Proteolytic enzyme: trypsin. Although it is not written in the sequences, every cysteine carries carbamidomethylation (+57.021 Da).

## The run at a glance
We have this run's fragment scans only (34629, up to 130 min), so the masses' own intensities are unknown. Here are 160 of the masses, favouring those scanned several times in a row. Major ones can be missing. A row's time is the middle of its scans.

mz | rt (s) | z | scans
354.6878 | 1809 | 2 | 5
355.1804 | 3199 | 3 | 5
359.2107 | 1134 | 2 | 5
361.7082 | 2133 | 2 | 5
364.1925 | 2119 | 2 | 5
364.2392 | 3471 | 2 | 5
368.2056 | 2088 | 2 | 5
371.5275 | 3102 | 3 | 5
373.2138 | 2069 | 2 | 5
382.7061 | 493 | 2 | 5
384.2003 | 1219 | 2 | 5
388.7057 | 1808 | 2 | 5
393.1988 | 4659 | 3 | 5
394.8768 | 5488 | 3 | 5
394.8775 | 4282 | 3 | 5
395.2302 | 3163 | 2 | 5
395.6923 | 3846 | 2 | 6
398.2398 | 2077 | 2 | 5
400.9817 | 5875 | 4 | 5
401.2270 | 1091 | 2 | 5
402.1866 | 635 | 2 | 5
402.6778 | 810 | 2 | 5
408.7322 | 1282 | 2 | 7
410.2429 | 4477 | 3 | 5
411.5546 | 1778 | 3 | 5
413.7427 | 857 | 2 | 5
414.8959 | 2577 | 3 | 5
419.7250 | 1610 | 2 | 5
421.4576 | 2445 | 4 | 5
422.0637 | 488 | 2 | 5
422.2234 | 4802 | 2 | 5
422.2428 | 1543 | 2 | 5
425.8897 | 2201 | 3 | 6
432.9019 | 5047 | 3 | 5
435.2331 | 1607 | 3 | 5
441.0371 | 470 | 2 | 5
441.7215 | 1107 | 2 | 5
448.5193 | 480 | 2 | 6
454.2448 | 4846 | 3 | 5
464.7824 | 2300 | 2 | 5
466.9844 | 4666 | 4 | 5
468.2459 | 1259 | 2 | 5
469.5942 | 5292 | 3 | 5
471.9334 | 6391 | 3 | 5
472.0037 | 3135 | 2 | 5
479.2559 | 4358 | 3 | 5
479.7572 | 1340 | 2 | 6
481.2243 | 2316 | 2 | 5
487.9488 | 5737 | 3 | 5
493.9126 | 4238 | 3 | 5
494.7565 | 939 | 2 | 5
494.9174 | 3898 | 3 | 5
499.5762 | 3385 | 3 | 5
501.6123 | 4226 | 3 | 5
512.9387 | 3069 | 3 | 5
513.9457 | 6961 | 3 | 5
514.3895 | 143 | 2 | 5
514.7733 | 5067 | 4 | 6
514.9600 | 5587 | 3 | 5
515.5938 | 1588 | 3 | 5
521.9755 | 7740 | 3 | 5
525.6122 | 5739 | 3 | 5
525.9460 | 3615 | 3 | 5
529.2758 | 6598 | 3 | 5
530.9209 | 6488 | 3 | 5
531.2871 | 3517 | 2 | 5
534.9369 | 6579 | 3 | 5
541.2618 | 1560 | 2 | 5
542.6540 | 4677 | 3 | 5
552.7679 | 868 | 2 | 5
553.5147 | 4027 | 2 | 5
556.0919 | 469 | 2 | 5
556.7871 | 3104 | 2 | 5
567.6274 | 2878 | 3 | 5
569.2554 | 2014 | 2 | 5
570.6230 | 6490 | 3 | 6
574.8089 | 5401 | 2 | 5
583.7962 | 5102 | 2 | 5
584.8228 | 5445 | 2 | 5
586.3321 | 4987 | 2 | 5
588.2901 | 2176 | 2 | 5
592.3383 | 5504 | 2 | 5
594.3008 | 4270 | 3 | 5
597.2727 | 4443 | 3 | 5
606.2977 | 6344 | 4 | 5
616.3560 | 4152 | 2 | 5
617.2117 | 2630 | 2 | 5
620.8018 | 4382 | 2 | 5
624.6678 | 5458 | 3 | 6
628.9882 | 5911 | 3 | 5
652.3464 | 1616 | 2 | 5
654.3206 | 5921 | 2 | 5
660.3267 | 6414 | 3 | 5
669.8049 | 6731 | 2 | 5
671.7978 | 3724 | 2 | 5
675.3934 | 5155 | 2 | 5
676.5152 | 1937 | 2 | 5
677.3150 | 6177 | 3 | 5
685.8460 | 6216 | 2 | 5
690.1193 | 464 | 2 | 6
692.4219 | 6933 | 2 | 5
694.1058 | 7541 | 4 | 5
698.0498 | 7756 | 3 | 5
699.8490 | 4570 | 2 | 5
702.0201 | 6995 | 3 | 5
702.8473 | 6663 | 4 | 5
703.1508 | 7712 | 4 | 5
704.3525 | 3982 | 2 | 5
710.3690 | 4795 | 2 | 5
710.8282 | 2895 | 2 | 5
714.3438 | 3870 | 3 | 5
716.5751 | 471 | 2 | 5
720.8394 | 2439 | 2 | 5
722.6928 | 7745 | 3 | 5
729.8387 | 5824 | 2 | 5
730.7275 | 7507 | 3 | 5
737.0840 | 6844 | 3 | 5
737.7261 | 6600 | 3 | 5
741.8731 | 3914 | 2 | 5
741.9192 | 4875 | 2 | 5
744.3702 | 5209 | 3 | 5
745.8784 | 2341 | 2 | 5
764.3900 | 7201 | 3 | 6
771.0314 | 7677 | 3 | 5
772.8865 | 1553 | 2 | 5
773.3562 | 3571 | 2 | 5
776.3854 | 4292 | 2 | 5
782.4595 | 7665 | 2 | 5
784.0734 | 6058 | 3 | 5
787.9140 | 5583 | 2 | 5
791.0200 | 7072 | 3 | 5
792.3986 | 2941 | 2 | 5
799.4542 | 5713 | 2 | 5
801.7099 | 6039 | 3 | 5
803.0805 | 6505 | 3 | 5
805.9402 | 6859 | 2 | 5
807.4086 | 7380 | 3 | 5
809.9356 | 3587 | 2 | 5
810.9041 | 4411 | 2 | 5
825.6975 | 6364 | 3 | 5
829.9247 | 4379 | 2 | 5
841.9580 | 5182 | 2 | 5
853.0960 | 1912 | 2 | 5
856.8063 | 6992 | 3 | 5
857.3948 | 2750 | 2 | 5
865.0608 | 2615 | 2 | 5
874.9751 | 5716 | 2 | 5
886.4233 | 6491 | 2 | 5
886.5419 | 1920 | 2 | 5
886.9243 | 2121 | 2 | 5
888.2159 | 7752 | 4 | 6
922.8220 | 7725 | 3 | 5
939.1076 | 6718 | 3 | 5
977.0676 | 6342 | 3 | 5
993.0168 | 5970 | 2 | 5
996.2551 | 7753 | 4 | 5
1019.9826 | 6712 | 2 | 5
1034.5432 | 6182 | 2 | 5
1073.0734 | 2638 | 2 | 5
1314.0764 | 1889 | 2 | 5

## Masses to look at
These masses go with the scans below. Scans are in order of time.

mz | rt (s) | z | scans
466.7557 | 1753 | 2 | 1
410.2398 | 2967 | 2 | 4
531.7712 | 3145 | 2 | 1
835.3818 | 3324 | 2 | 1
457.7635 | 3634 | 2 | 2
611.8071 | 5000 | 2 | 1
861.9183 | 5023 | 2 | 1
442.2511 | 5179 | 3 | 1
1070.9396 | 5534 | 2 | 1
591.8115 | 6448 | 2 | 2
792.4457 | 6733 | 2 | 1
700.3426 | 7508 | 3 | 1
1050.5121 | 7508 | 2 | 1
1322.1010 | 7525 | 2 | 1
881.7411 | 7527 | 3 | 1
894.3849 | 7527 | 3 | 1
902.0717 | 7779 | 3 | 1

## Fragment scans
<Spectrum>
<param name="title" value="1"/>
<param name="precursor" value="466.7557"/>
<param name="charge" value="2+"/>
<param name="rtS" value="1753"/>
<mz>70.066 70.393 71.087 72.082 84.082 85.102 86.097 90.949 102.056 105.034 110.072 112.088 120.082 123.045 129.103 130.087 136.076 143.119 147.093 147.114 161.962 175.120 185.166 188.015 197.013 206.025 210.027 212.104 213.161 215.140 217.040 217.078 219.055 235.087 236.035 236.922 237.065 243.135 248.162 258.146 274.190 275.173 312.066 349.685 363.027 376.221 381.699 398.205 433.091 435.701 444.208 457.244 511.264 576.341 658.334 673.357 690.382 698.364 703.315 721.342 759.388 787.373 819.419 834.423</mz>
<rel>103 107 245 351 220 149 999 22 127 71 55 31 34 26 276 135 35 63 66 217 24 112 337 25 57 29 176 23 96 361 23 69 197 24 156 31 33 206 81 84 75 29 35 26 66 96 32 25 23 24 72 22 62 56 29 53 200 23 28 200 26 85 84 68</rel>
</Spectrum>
Peak assignments:
mz,ion
147.114,y1 +K
275.173,y2 +Q
376.221,y3 +T
576.341,y5 +SL
690.382,y6 +N
819.419,y7 +E
243.135,b2 +LE
444.208,b4 +NS
129.103,y1-H2O
130.087,y1-NH3
258.146,y2-NH3
673.357,y6-NH3
215.140,a2
84.082,imm. K-NH3
86.097,imm. L/I
102.056,imm. E
Leading candidate: LENSLTQK (confidence 0.99)

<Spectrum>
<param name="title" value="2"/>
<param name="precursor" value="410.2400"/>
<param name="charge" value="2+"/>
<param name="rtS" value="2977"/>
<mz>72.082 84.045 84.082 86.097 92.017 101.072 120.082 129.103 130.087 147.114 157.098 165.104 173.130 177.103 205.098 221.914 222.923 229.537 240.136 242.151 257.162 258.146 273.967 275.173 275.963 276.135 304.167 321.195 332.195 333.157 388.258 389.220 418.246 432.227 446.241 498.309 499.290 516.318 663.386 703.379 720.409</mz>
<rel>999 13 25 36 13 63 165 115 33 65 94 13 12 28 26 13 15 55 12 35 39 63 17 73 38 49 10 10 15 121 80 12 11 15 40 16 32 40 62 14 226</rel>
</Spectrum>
Peak assignments:
mz,ion
147.114,y1 +K
275.173,y2 +Q
388.258,y3 +I
516.318,y4 +Q
663.386,y5 +F
332.195,y5++
720.409,y6 +G
157.098,b2 +VG
304.167,b3 +F
432.227,b4 +Q
130.087,y1-NH3
257.162,y2-H2O
258.146,y2-NH3
498.309,y4-H2O
499.290,y4-NH3
703.379,y6-NH3
129.103,a2
177.103,internal-GF-CO
205.098,internal-GF
242.151,internal-QI
276.135,internal-FQ
333.157,internal-GFQ
389.220,internal-FQI
446.241,internal-GFQI
72.082,imm. V
84.045,imm. Q-NH3
84.082,imm. K-NH3
86.097,imm. L/I
101.072,imm. Q
120.082,imm. F
Leading candidate: VGFQIQK (confidence 0.99)

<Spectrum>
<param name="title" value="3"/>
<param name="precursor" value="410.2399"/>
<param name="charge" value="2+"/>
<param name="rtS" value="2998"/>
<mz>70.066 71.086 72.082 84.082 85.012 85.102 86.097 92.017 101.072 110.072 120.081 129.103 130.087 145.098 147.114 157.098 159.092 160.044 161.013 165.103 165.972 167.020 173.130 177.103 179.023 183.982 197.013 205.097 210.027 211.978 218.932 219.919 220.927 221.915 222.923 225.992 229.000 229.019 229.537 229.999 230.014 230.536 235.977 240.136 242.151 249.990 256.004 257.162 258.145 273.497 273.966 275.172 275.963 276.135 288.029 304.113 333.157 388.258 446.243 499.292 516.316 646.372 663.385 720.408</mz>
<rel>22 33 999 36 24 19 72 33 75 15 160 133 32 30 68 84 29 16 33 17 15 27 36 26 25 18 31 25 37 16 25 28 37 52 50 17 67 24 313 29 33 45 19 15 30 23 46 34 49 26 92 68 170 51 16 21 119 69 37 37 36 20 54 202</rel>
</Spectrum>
Same precursor as scan 2 and at about the same time. Recurring here: scan 2's b2, y1, y2, y3, y4, y5 and y6.
Peak assignments:
mz,ion
147.114,y1 +K
275.172,y2 +Q
388.258,y3 +I
516.316,y4 +Q
663.385,y5 +F
720.408,y6 +G
157.098,b2 +VG
130.087,y1-NH3
257.162,y2-H2O
258.145,y2-NH3
499.292,y4-NH3
129.103,a2
177.103,internal-GF-CO
205.097,internal-GF
242.151,internal-QI
276.135,internal-FQ
333.157,internal-GFQ
446.243,internal-GFQI
72.082,imm. V
84.082,imm. K-NH3
86.097,imm. L/I
101.072,imm. Q
120.081,imm. F
Leading candidate: VGFQIQK (confidence 0.99)

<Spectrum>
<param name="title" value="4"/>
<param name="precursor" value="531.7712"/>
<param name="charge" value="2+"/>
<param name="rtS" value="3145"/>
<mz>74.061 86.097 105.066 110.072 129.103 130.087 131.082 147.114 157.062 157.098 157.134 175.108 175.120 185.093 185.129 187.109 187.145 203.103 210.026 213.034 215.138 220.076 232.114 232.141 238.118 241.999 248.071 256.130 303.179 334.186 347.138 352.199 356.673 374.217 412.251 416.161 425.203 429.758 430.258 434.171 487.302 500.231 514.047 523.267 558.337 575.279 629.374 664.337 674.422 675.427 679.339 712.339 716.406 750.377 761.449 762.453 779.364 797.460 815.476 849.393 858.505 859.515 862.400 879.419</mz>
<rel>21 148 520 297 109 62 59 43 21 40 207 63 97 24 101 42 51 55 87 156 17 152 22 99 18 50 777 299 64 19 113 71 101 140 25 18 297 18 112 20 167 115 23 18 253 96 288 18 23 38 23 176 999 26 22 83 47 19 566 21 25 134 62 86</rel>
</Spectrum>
Peak assignments:
mz,ion
175.120,y1 +R
232.141,y2 +G
303.179,y3 +A
374.217,y4 +A
487.302,y5 +L
558.337,y6 +A
629.374,y7 +A
716.406,y8 +S
815.476,y9 +V
248.071,b2 +SC
347.138,b3 +V
434.171,b4 +S
797.460,y9-H2O
416.161,b4-H2O
220.076,a2
157.134,internal-AL-CO
185.129,internal-AL
187.109,internal-VS
86.097,imm. L/I
Leading candidate: SCVSAALAAGR (confidence 0.99)

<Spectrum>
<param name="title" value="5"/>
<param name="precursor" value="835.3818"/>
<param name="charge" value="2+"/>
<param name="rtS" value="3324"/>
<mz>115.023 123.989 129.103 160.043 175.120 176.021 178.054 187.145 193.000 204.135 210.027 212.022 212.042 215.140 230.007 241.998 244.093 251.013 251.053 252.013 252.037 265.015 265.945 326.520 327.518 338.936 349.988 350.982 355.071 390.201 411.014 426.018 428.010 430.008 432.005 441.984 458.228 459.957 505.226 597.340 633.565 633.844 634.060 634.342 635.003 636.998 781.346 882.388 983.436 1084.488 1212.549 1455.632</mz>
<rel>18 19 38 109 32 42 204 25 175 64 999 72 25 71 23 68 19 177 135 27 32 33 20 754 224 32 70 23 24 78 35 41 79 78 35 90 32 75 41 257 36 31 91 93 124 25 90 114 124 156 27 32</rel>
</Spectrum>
Peak assignments:
mz,ion
204.135,y2 +GK
390.201,y4 +GE
505.226,y5 +D
781.346,y7 +FE
882.388,y8 +T
983.436,y9 +T
1084.488,y10 +T
1212.549,y11 +Q
1455.632,y13 +DQ
215.140,b2 +LT
458.228,b4 +DQ
129.103,y1-H2O
187.145,a2
Leading candidate: LTDQQTTTFEDGEGK (confidence 0.99)

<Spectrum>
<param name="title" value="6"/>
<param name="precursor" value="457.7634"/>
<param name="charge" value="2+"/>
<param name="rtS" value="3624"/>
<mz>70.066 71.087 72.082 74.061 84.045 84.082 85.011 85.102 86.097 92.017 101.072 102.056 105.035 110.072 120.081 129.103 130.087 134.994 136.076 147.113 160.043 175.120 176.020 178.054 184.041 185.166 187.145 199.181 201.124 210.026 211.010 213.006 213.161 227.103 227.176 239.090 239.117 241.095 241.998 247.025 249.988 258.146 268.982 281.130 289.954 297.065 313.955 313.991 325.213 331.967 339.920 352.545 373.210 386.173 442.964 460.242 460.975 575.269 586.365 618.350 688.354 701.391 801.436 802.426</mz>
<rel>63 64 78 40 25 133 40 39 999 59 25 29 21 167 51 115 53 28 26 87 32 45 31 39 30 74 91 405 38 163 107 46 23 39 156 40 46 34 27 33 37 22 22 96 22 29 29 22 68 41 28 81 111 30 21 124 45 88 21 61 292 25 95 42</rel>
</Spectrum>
Peak assignments:
mz,ion
147.113,y1 +K
373.210,y3 +PE
460.242,y4 +S
575.269,y5 +D
688.354,y6 +L
801.436,y7 +L
227.176,b2 +LL
129.103,y1-H2O
130.087,y1-NH3
258.146,y2-H2O
199.181,a2
227.103,internal-PE
70.066,imm. P
84.045,imm. E-H2O
84.082,imm. K-NH3
86.097,imm. L/I
102.056,imm. E
Leading candidate: LLLDSPEK (confidence 0.99)

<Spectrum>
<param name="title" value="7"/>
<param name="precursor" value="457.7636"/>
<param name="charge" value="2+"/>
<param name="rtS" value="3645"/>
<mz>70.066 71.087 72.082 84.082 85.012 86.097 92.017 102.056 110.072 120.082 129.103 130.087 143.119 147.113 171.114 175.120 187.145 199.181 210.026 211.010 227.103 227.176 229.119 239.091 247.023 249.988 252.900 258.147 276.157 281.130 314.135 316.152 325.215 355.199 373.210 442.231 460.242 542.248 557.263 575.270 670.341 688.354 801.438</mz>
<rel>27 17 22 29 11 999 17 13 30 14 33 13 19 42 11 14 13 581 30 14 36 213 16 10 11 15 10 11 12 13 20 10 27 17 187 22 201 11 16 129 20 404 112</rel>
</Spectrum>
The same precursor as scan 6 and at about the same time. Shared peaks include that scan's b2, y1, y3, y4, y5, y6 and y7.
Peak assignments:
mz,ion
147.113,y1 +K
276.157,y2 +E
373.210,y3 +P
460.242,y4 +S
575.270,y5 +D
688.354,y6 +L
801.438,y7 +L
227.176,b2 +LL
129.103,y1-H2O
130.087,y1-NH3
258.147,y2-H2O
355.199,y3-H2O
442.231,y4-H2O
557.263,y5-H2O
670.341,y6-H2O
199.181,a2
227.103,internal-PE
229.119,internal-LD
314.135,internal-SPE
316.152,internal-LDS
70.066,imm. P
84.082,imm. K-NH3
86.097,imm. L/I
102.056,imm. E
Leading candidate: LLLDSPEK (confidence 0.99)

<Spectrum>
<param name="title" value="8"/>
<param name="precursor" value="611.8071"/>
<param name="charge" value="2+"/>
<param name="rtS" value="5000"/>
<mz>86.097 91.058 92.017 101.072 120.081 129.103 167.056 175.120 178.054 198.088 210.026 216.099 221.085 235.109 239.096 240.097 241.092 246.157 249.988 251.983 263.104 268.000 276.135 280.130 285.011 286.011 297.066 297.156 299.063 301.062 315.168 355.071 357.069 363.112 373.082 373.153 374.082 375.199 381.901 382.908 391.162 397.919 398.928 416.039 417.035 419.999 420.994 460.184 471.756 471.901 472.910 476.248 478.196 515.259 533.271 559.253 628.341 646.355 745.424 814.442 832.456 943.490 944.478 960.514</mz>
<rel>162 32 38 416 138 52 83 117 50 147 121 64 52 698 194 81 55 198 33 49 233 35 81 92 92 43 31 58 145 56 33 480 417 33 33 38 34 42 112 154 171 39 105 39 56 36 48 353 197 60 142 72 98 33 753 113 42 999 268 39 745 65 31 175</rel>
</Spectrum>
Peak assignments:
mz,ion
175.120,y1 +R
246.157,y2 +A
375.199,y3 +E
476.248,y4 +T
533.271,y5 +G
646.355,y6 +I
745.424,y7 +V
832.456,y8 +S
960.514,y9 +Q
263.104,b2 +DF
391.162,b3 +Q
478.196,b4 +S
515.259,y5-H2O
628.341,y6-H2O
315.168,y6-NH3++
814.442,y8-H2O
943.490,y9-NH3
471.756,y9-H2O++
373.153,b3-H2O
460.184,b4-H2O
559.253,b5-H2O
235.109,a2
198.088,internal-QS-H2O
216.099,internal-QS
276.135,internal-FQ
86.097,imm. L/I
101.072,imm. Q
120.081,imm. F
Leading candidate: DFQSVIGTEAR (confidence 0.99)

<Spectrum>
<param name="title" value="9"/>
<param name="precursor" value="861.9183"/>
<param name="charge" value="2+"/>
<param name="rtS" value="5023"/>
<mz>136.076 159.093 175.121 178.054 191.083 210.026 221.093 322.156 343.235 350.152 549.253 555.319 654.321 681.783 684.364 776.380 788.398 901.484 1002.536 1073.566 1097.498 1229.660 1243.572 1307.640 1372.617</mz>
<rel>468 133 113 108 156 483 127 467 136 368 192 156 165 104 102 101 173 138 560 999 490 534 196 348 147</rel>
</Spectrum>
Peak assignments:
mz,ion
175.121,y1 +R
788.398,y7
901.484,y8 +I
1002.536,y9 +T
1073.566,y10 +A
1229.660,y12 +GV
221.093,b2 +GY
136.076,imm. Y
Leading candidate: GYDSAGVATIENGELAR (confidence 0.90)

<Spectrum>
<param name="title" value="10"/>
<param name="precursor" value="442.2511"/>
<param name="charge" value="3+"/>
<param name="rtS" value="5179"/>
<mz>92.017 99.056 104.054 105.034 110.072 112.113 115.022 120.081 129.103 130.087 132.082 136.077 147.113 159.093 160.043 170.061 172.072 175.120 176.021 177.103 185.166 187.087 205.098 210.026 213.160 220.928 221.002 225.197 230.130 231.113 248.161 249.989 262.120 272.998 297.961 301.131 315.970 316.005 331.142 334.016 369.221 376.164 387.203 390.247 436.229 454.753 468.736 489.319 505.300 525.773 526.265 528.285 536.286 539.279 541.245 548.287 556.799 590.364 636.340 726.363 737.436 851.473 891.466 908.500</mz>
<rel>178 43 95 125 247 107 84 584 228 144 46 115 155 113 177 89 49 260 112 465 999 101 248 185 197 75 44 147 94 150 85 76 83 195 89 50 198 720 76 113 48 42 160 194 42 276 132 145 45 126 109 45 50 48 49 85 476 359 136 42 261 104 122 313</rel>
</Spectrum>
Peak assignments:
mz,ion
175.120,y1 +R
390.247,y3 +SK
489.319,y4 +V
590.364,y5 +T
737.436,y6 +F
369.221,y6++
851.473,y7 +N
908.500,y8 +G
454.753,y8++
528.285,y9++ +F
556.799,y10++ +G
213.160,b2 +LV
891.466,y8-NH3
548.287,y10-NH3++
185.166,a2
172.072,internal-GN
177.103,internal-GF-CO
205.098,internal-GF
262.120,internal-NF
376.164,internal-GFGN
120.081,imm. F
Leading candidate: LVGFGNFTVSKR (confidence 0.99)

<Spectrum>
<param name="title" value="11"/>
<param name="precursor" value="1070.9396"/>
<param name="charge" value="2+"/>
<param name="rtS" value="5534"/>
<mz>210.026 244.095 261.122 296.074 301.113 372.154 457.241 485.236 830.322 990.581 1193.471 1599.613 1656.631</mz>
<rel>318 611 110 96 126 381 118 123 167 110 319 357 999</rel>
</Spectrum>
Peak assignments: none
Leading candidate: no reliable match

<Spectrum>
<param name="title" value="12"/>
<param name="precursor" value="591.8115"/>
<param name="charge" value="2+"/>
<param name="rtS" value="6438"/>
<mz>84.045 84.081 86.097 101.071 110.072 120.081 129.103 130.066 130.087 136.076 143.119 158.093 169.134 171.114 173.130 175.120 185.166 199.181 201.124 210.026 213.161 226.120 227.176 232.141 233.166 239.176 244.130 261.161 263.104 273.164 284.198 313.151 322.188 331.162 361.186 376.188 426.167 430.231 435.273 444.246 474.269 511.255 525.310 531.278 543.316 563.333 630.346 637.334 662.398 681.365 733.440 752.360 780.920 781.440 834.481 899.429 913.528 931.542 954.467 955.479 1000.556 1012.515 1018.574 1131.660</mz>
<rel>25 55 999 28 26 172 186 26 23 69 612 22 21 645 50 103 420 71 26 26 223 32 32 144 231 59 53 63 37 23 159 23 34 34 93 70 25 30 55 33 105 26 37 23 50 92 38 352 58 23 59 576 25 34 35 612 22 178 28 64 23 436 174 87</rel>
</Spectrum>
Peak assignments:
mz,ion
175.120,y1 +R
232.141,y2 +G
361.186,y3 +E
474.269,y4 +I
637.334,y5 +Y
752.360,y6 +D
899.429,y7 +F
1012.515,y8 +L
171.114,b2 +AV
284.198,b3 +L
158.093,y1-NH3
143.119,a2
233.166,internal-LF-CO
261.161,internal-LF
263.104,internal-FD
376.188,internal-LFD
426.167,internal-FDY
84.045,imm. E-H2O
86.097,imm. L/I
120.081,imm. F
136.076,imm. Y
Leading candidate: AVLFDYIEGR (confidence 0.99)
Probably mixed in: VLVSDKLSPTAVQIFR (3+), giving b2 213.161, y2 322.188, y3 435.273, y4 563.333, y5 662.398, y6 733.440, y8 931.542, y9 1018.574, y10 1131.660

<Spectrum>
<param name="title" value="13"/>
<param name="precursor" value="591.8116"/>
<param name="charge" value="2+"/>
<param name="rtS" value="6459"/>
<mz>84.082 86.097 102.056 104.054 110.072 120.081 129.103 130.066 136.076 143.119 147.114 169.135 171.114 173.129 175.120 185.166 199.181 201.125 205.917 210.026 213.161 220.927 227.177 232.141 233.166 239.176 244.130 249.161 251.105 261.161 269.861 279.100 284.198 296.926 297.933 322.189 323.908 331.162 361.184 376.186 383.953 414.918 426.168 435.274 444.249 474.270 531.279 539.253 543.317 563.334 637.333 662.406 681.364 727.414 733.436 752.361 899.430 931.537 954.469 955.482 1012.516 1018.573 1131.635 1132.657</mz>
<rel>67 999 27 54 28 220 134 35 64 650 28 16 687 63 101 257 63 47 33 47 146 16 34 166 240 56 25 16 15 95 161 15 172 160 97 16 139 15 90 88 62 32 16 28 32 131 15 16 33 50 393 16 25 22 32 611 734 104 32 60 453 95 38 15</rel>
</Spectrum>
Same precursor as scan 12 and at about the same time. Shared peaks include that scan's y1, y2, y3, y4, y5, y6, y7 and y8.
Peak assignments:
mz,ion
175.120,y1 +R
232.141,y2 +G
361.184,y3 +E
474.270,y4 +I
637.333,y5 +Y
752.361,y6 +D
899.430,y7 +F
1012.516,y8 +L
171.114,b2 +AV
284.198,b3 +L
143.119,a2
233.166,internal-LF-CO
251.105,internal-DY-CO
261.161,internal-LF
279.100,internal-DY
376.186,internal-LFD
426.168,internal-FDY
539.253,internal-LFDY
86.097,imm. L/I
102.056,imm. E
120.081,imm. F
136.076,imm. Y
Leading candidate: AVLFDYIEGR (confidence 0.99)
Probably mixed in: VLVSDKLSPTAVQIFR (3+), giving b2 213.161, y2 322.189, y3 435.274, y4 563.334, y5 662.406, y6 733.436, y8 931.537, y9 1018.573

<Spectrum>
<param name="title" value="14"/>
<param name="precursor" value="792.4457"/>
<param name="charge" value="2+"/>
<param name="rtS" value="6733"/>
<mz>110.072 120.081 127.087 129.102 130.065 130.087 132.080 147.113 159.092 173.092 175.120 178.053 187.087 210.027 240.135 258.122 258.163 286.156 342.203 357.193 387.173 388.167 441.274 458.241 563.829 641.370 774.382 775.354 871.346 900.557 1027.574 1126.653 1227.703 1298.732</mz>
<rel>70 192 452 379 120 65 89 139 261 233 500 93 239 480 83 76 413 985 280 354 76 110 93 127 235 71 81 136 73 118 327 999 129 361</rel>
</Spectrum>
Peak assignments:
mz,ion
147.113,y1 +K
900.557,y9
1126.653,y11 +PE
563.829,y11++
1227.703,y12 +T
1298.732,y13 +A
286.156,b2 +VW
357.193,b3 +A
458.241,b4 +T
129.102,y1-H2O
130.087,y1-NH3
258.163,a2
173.092,internal-AT
258.122,internal-WA
159.092,imm. W
Leading candidate: VWATPEGNLAATLLK (confidence 0.90)

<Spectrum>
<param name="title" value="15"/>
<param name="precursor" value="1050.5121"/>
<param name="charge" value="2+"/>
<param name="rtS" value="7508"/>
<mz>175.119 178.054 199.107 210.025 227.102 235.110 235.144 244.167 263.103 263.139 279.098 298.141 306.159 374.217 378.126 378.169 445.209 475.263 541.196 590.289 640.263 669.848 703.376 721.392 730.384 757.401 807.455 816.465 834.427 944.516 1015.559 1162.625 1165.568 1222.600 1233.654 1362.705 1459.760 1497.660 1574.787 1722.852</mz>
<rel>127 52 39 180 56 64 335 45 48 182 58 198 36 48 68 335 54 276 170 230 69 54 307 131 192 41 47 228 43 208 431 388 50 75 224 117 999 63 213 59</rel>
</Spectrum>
Peak assignments:
mz,ion
175.119,y1 +R
374.217,y3 +AQ
475.263,y4 +T
590.289,y5 +D
703.376,y6 +I
816.465,y7 +I
944.516,y8 +Q
1015.559,y9 +A
1162.625,y10 +F
1233.654,y11 +A
1362.705,y12 +E
1459.760,y13 +P
730.384,y13++
1574.787,y14 +D
263.139,b2 +VY
378.169,b3 +D
640.263,b5 +FD
235.144,a2
199.107,internal-PE-CO
227.102,internal-PE
235.110,internal-DF-CO
263.103,internal-DF
279.098,internal-YD
298.141,internal-PEA
445.209,internal-PEAF
541.196,internal-YDFD
Leading candidate: VYDFDPEAFAQIIDTAQR with an M+1 precursor (confidence 0.99)

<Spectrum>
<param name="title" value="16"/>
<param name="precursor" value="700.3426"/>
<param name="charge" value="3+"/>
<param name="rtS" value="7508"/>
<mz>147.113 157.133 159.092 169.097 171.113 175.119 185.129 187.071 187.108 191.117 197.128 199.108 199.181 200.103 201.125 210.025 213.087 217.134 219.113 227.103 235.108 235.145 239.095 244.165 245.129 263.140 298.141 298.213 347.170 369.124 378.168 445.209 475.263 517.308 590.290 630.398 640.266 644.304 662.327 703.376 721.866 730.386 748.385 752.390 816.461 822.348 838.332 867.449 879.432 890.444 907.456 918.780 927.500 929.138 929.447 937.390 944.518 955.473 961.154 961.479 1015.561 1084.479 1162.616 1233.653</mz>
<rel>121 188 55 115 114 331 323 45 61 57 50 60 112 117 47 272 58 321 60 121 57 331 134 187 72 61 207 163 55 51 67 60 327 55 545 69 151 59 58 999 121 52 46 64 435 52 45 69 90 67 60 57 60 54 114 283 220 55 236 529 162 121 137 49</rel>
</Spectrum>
Peak assignments:
mz,ion
175.119,y1 +R
475.263,y4 +TAQ
590.290,y5 +D
703.376,y6 +I
816.461,y7 +I
944.518,y8 +Q
1015.561,y9 +A
1162.616,y10 +F
1233.653,y11 +A
730.386,y13++ +PE
263.140,b2 +VY
378.168,b3 +D
640.266,b5 +FD
937.390,b8 +PEA
1084.479,b9 +F
927.500,y8-NH3
721.866,y13-NH3++
245.129,b2-H2O
235.145,a2
191.117,internal-AF-CO
199.108,internal-PE-CO
200.103,internal-AQ
213.087,internal-DP
219.113,internal-AF
227.103,internal-PE
298.141,internal-PEA
347.170,internal-FAQ
445.209,internal-PEAF
644.304,internal-PEAFAQ
Leading candidate: VYDFDPEAFAQIIDTAQR (confidence 0.99)

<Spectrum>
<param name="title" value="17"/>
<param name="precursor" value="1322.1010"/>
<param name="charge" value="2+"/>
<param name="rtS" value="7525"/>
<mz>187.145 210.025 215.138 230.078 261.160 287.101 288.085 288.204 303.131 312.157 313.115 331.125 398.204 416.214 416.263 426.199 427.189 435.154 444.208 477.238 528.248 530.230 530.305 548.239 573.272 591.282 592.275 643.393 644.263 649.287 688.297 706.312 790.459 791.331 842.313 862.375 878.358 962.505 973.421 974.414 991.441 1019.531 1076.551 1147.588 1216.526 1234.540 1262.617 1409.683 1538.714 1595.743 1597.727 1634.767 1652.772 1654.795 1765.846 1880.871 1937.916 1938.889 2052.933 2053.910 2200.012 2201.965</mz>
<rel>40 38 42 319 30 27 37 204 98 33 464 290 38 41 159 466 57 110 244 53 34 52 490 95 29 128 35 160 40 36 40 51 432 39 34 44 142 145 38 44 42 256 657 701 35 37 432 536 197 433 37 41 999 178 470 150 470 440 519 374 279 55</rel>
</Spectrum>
Peak assignments:
mz,ion
288.204,y2 +IR
416.263,y3 +Q
530.305,y4 +N
643.393,y5 +I
790.459,y6 +F
962.505,y8 +GD
1019.531,y9 +G
1076.551,y10 +G
1147.588,y11 +A
1262.617,y12 +D
1409.683,y13 +F
1538.714,y14 +E
1595.743,y15 +G
1652.772,y16 +G
1765.846,y17 +L
1880.871,y18 +D
1937.916,y19 +G
2052.933,y20 +D
2200.012,y21 +F
230.078,b2 +ND
331.125,b3 +T
444.208,b4 +L
591.282,b5 +F
706.312,b6 +D
878.358,b8 +GD
991.441,b9 +L
1234.540,b12 +GGE
1634.767,y16-H2O
313.115,b3-H2O
426.199,b4-H2O
427.189,b4-NH3
573.272,b5-H2O
688.297,b6-H2O
973.421,b9-H2O
974.414,b9-NH3
1216.526,b12-H2O
303.131,a3
416.214,a4
187.145,internal-TL-CO
215.138,internal-TL
261.160,internal-LF
287.101,internal-GGGD
288.085,internal-DGD
435.154,internal-FDGD
477.238,internal-DTLF
Leading candidate: NDTLFDGDLGGEFDAGGGDFINQIR (confidence 0.99)

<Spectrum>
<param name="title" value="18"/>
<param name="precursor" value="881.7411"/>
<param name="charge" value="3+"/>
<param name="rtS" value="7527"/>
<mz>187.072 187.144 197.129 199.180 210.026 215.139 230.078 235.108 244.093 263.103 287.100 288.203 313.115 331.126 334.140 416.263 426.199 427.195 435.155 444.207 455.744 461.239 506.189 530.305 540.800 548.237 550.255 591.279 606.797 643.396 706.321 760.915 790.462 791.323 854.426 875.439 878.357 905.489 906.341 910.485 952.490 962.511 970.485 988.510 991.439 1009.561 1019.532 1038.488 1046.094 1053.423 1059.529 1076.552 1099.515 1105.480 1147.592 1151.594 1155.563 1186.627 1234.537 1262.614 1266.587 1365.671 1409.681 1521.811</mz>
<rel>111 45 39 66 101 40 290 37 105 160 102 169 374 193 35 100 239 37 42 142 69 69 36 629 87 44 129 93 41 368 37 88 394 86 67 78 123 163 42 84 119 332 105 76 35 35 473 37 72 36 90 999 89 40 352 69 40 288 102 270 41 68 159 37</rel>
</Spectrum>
Same neutral mass as scan 17, in a different charge state and at about the same time. The peaks in common include that scan's y5, y6, y8, y9, y10, y11, y12 and y13.
Peak assignments:
mz,ion
288.203,y2 +IR
416.263,y3 +Q
530.305,y4 +N
643.396,y5 +I
790.462,y6 +F
905.489,y7 +D
962.511,y8 +G
1019.532,y9 +G
1076.552,y10 +G
1147.592,y11 +A
1262.614,y12 +D
1409.681,y13 +F
230.078,b2 +ND
331.126,b3 +T
444.207,b4 +L
591.279,b5 +F
878.357,b8 +DGD
991.439,b9 +L
1105.480,b11 +GG
1234.537,b12 +E
1059.529,y10-NH3
313.115,b3-H2O
426.199,b4-H2O
187.072,internal-GE
187.144,internal-TL-CO
197.129,internal-TL-H2O
215.139,internal-TL
235.108,internal-FD-CO
244.093,internal-GGE
263.103,internal-FD
287.100,internal-GGGD
334.140,internal-GEF
435.155,internal-FDGD
Leading candidate: NDTLFDGDLGGEFDAGGGDFINQIR (confidence 0.99)

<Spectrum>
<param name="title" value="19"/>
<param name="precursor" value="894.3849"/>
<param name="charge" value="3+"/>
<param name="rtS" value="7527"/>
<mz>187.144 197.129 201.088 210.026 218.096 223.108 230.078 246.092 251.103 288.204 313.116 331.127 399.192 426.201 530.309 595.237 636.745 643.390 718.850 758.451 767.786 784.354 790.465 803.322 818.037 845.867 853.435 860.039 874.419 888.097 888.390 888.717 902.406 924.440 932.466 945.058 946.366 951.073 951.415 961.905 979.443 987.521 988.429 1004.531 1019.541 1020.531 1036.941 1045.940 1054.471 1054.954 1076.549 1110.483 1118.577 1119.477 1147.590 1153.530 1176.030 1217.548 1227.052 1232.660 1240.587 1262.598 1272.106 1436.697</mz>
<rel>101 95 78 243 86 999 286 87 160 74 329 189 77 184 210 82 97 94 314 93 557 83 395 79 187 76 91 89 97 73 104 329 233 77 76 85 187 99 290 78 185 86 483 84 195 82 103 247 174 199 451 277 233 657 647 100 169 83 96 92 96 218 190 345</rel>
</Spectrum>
Compared with scan 18, this peptide measures about 37.93 Da heavier. The peaks in common include that scan's y2, y4, y5, y6, y9, y10, y11 and y12.
Peak assignments:
mz,ion
288.204,y2 +IR
530.309,y4 +NQ
643.390,y5 +I
790.465,y6 +F
1019.541,y9 +GGD
1076.549,y10 +G
1147.590,y11 +A
1262.598,y12 +D
845.867,y16++
902.406,y17++ +L
988.429,y19++ +GD
1045.940,y20++ +D
1119.477,y21++ +F
1176.030,y22++ +L
784.354,y22+++
818.037,y23+++ +T
230.078,b2 +ND
331.127,b3 +T
951.415,y18-NH3++
1036.941,y20-H2O++
1110.483,y21-H2O++
1217.548,y23-H2O++
313.116,b3-H2O
426.201,b4-H2O
888.390,parent-H2O+++
888.717,parent-NH3+++
Leading candidate: NDTLFDGDLGGEFDAGGGDFINQIR plus a calcium ion in place of two protons (+37.947 Da), site not determined (confidence 0.90)

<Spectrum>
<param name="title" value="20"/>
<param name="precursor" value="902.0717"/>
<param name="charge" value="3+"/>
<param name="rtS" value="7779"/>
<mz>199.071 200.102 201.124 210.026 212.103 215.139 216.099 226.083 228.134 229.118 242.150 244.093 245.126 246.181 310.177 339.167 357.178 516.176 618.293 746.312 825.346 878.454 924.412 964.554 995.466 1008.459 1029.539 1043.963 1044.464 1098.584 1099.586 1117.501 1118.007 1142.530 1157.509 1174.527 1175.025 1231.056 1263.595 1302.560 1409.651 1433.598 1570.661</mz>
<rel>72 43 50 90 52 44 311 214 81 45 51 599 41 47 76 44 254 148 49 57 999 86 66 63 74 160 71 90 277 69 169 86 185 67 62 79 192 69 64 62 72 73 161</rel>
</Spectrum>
Peak assignments:
mz,ion
310.177,y2 +YK
825.346,y6
924.412,y7 +V
995.466,y8 +A
1142.530,y9 +F
1302.560,y10 +C
1433.598,y11 +M
1570.661,y12 +H
1008.459,y16++
1043.963,y17++ +A
1117.501,y18++ +F
1174.527,y19++ +N
1231.056,y20++ +L
244.093,b2 +NE
357.178,b3 +L
618.293,b5 +NF
226.083,b2-H2O
339.167,b3-H2O
216.099,a2
228.134,internal-LN
516.176,internal-PCEE
1118.007,y18++ isotope
1175.025,y19++ isotope
Leading candidate: NELNFAANFLHMCFAVPCEEYK (confidence 0.99)

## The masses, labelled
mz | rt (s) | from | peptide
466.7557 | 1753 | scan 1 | LENSLTQK
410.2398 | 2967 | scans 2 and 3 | VGFQIQK
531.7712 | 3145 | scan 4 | SCVSAALAAGR
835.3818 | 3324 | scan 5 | LTDQQTTTFEDGEGK
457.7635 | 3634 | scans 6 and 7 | LLLDSPEK
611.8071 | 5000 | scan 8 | DFQSVIGTEAR
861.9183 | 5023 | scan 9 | GYDSAGVATIENGELAR
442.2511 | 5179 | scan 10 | LVGFGNFTVSKR
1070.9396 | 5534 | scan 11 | unlabelled
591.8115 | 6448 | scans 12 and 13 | AVLFDYIEGR
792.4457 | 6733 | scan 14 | VWATPEGNLAATLLK
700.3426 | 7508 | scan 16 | VYDFDPEAFAQIIDTAQR
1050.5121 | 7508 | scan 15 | VYDFDPEAFAQIIDTAQR with an M+1 precursor
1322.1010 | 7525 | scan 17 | NDTLFDGDLGGEFDAGGGDFINQIR
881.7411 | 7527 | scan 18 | NDTLFDGDLGGEFDAGGGDFINQIR
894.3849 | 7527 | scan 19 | NDTLFDGDLGGEFDAGGGDFINQIR with a calcium ion in place of two protons (+37.947 Da) (unlocalised)
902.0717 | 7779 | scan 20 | NELNFAANFLHMCFAVPCEEYK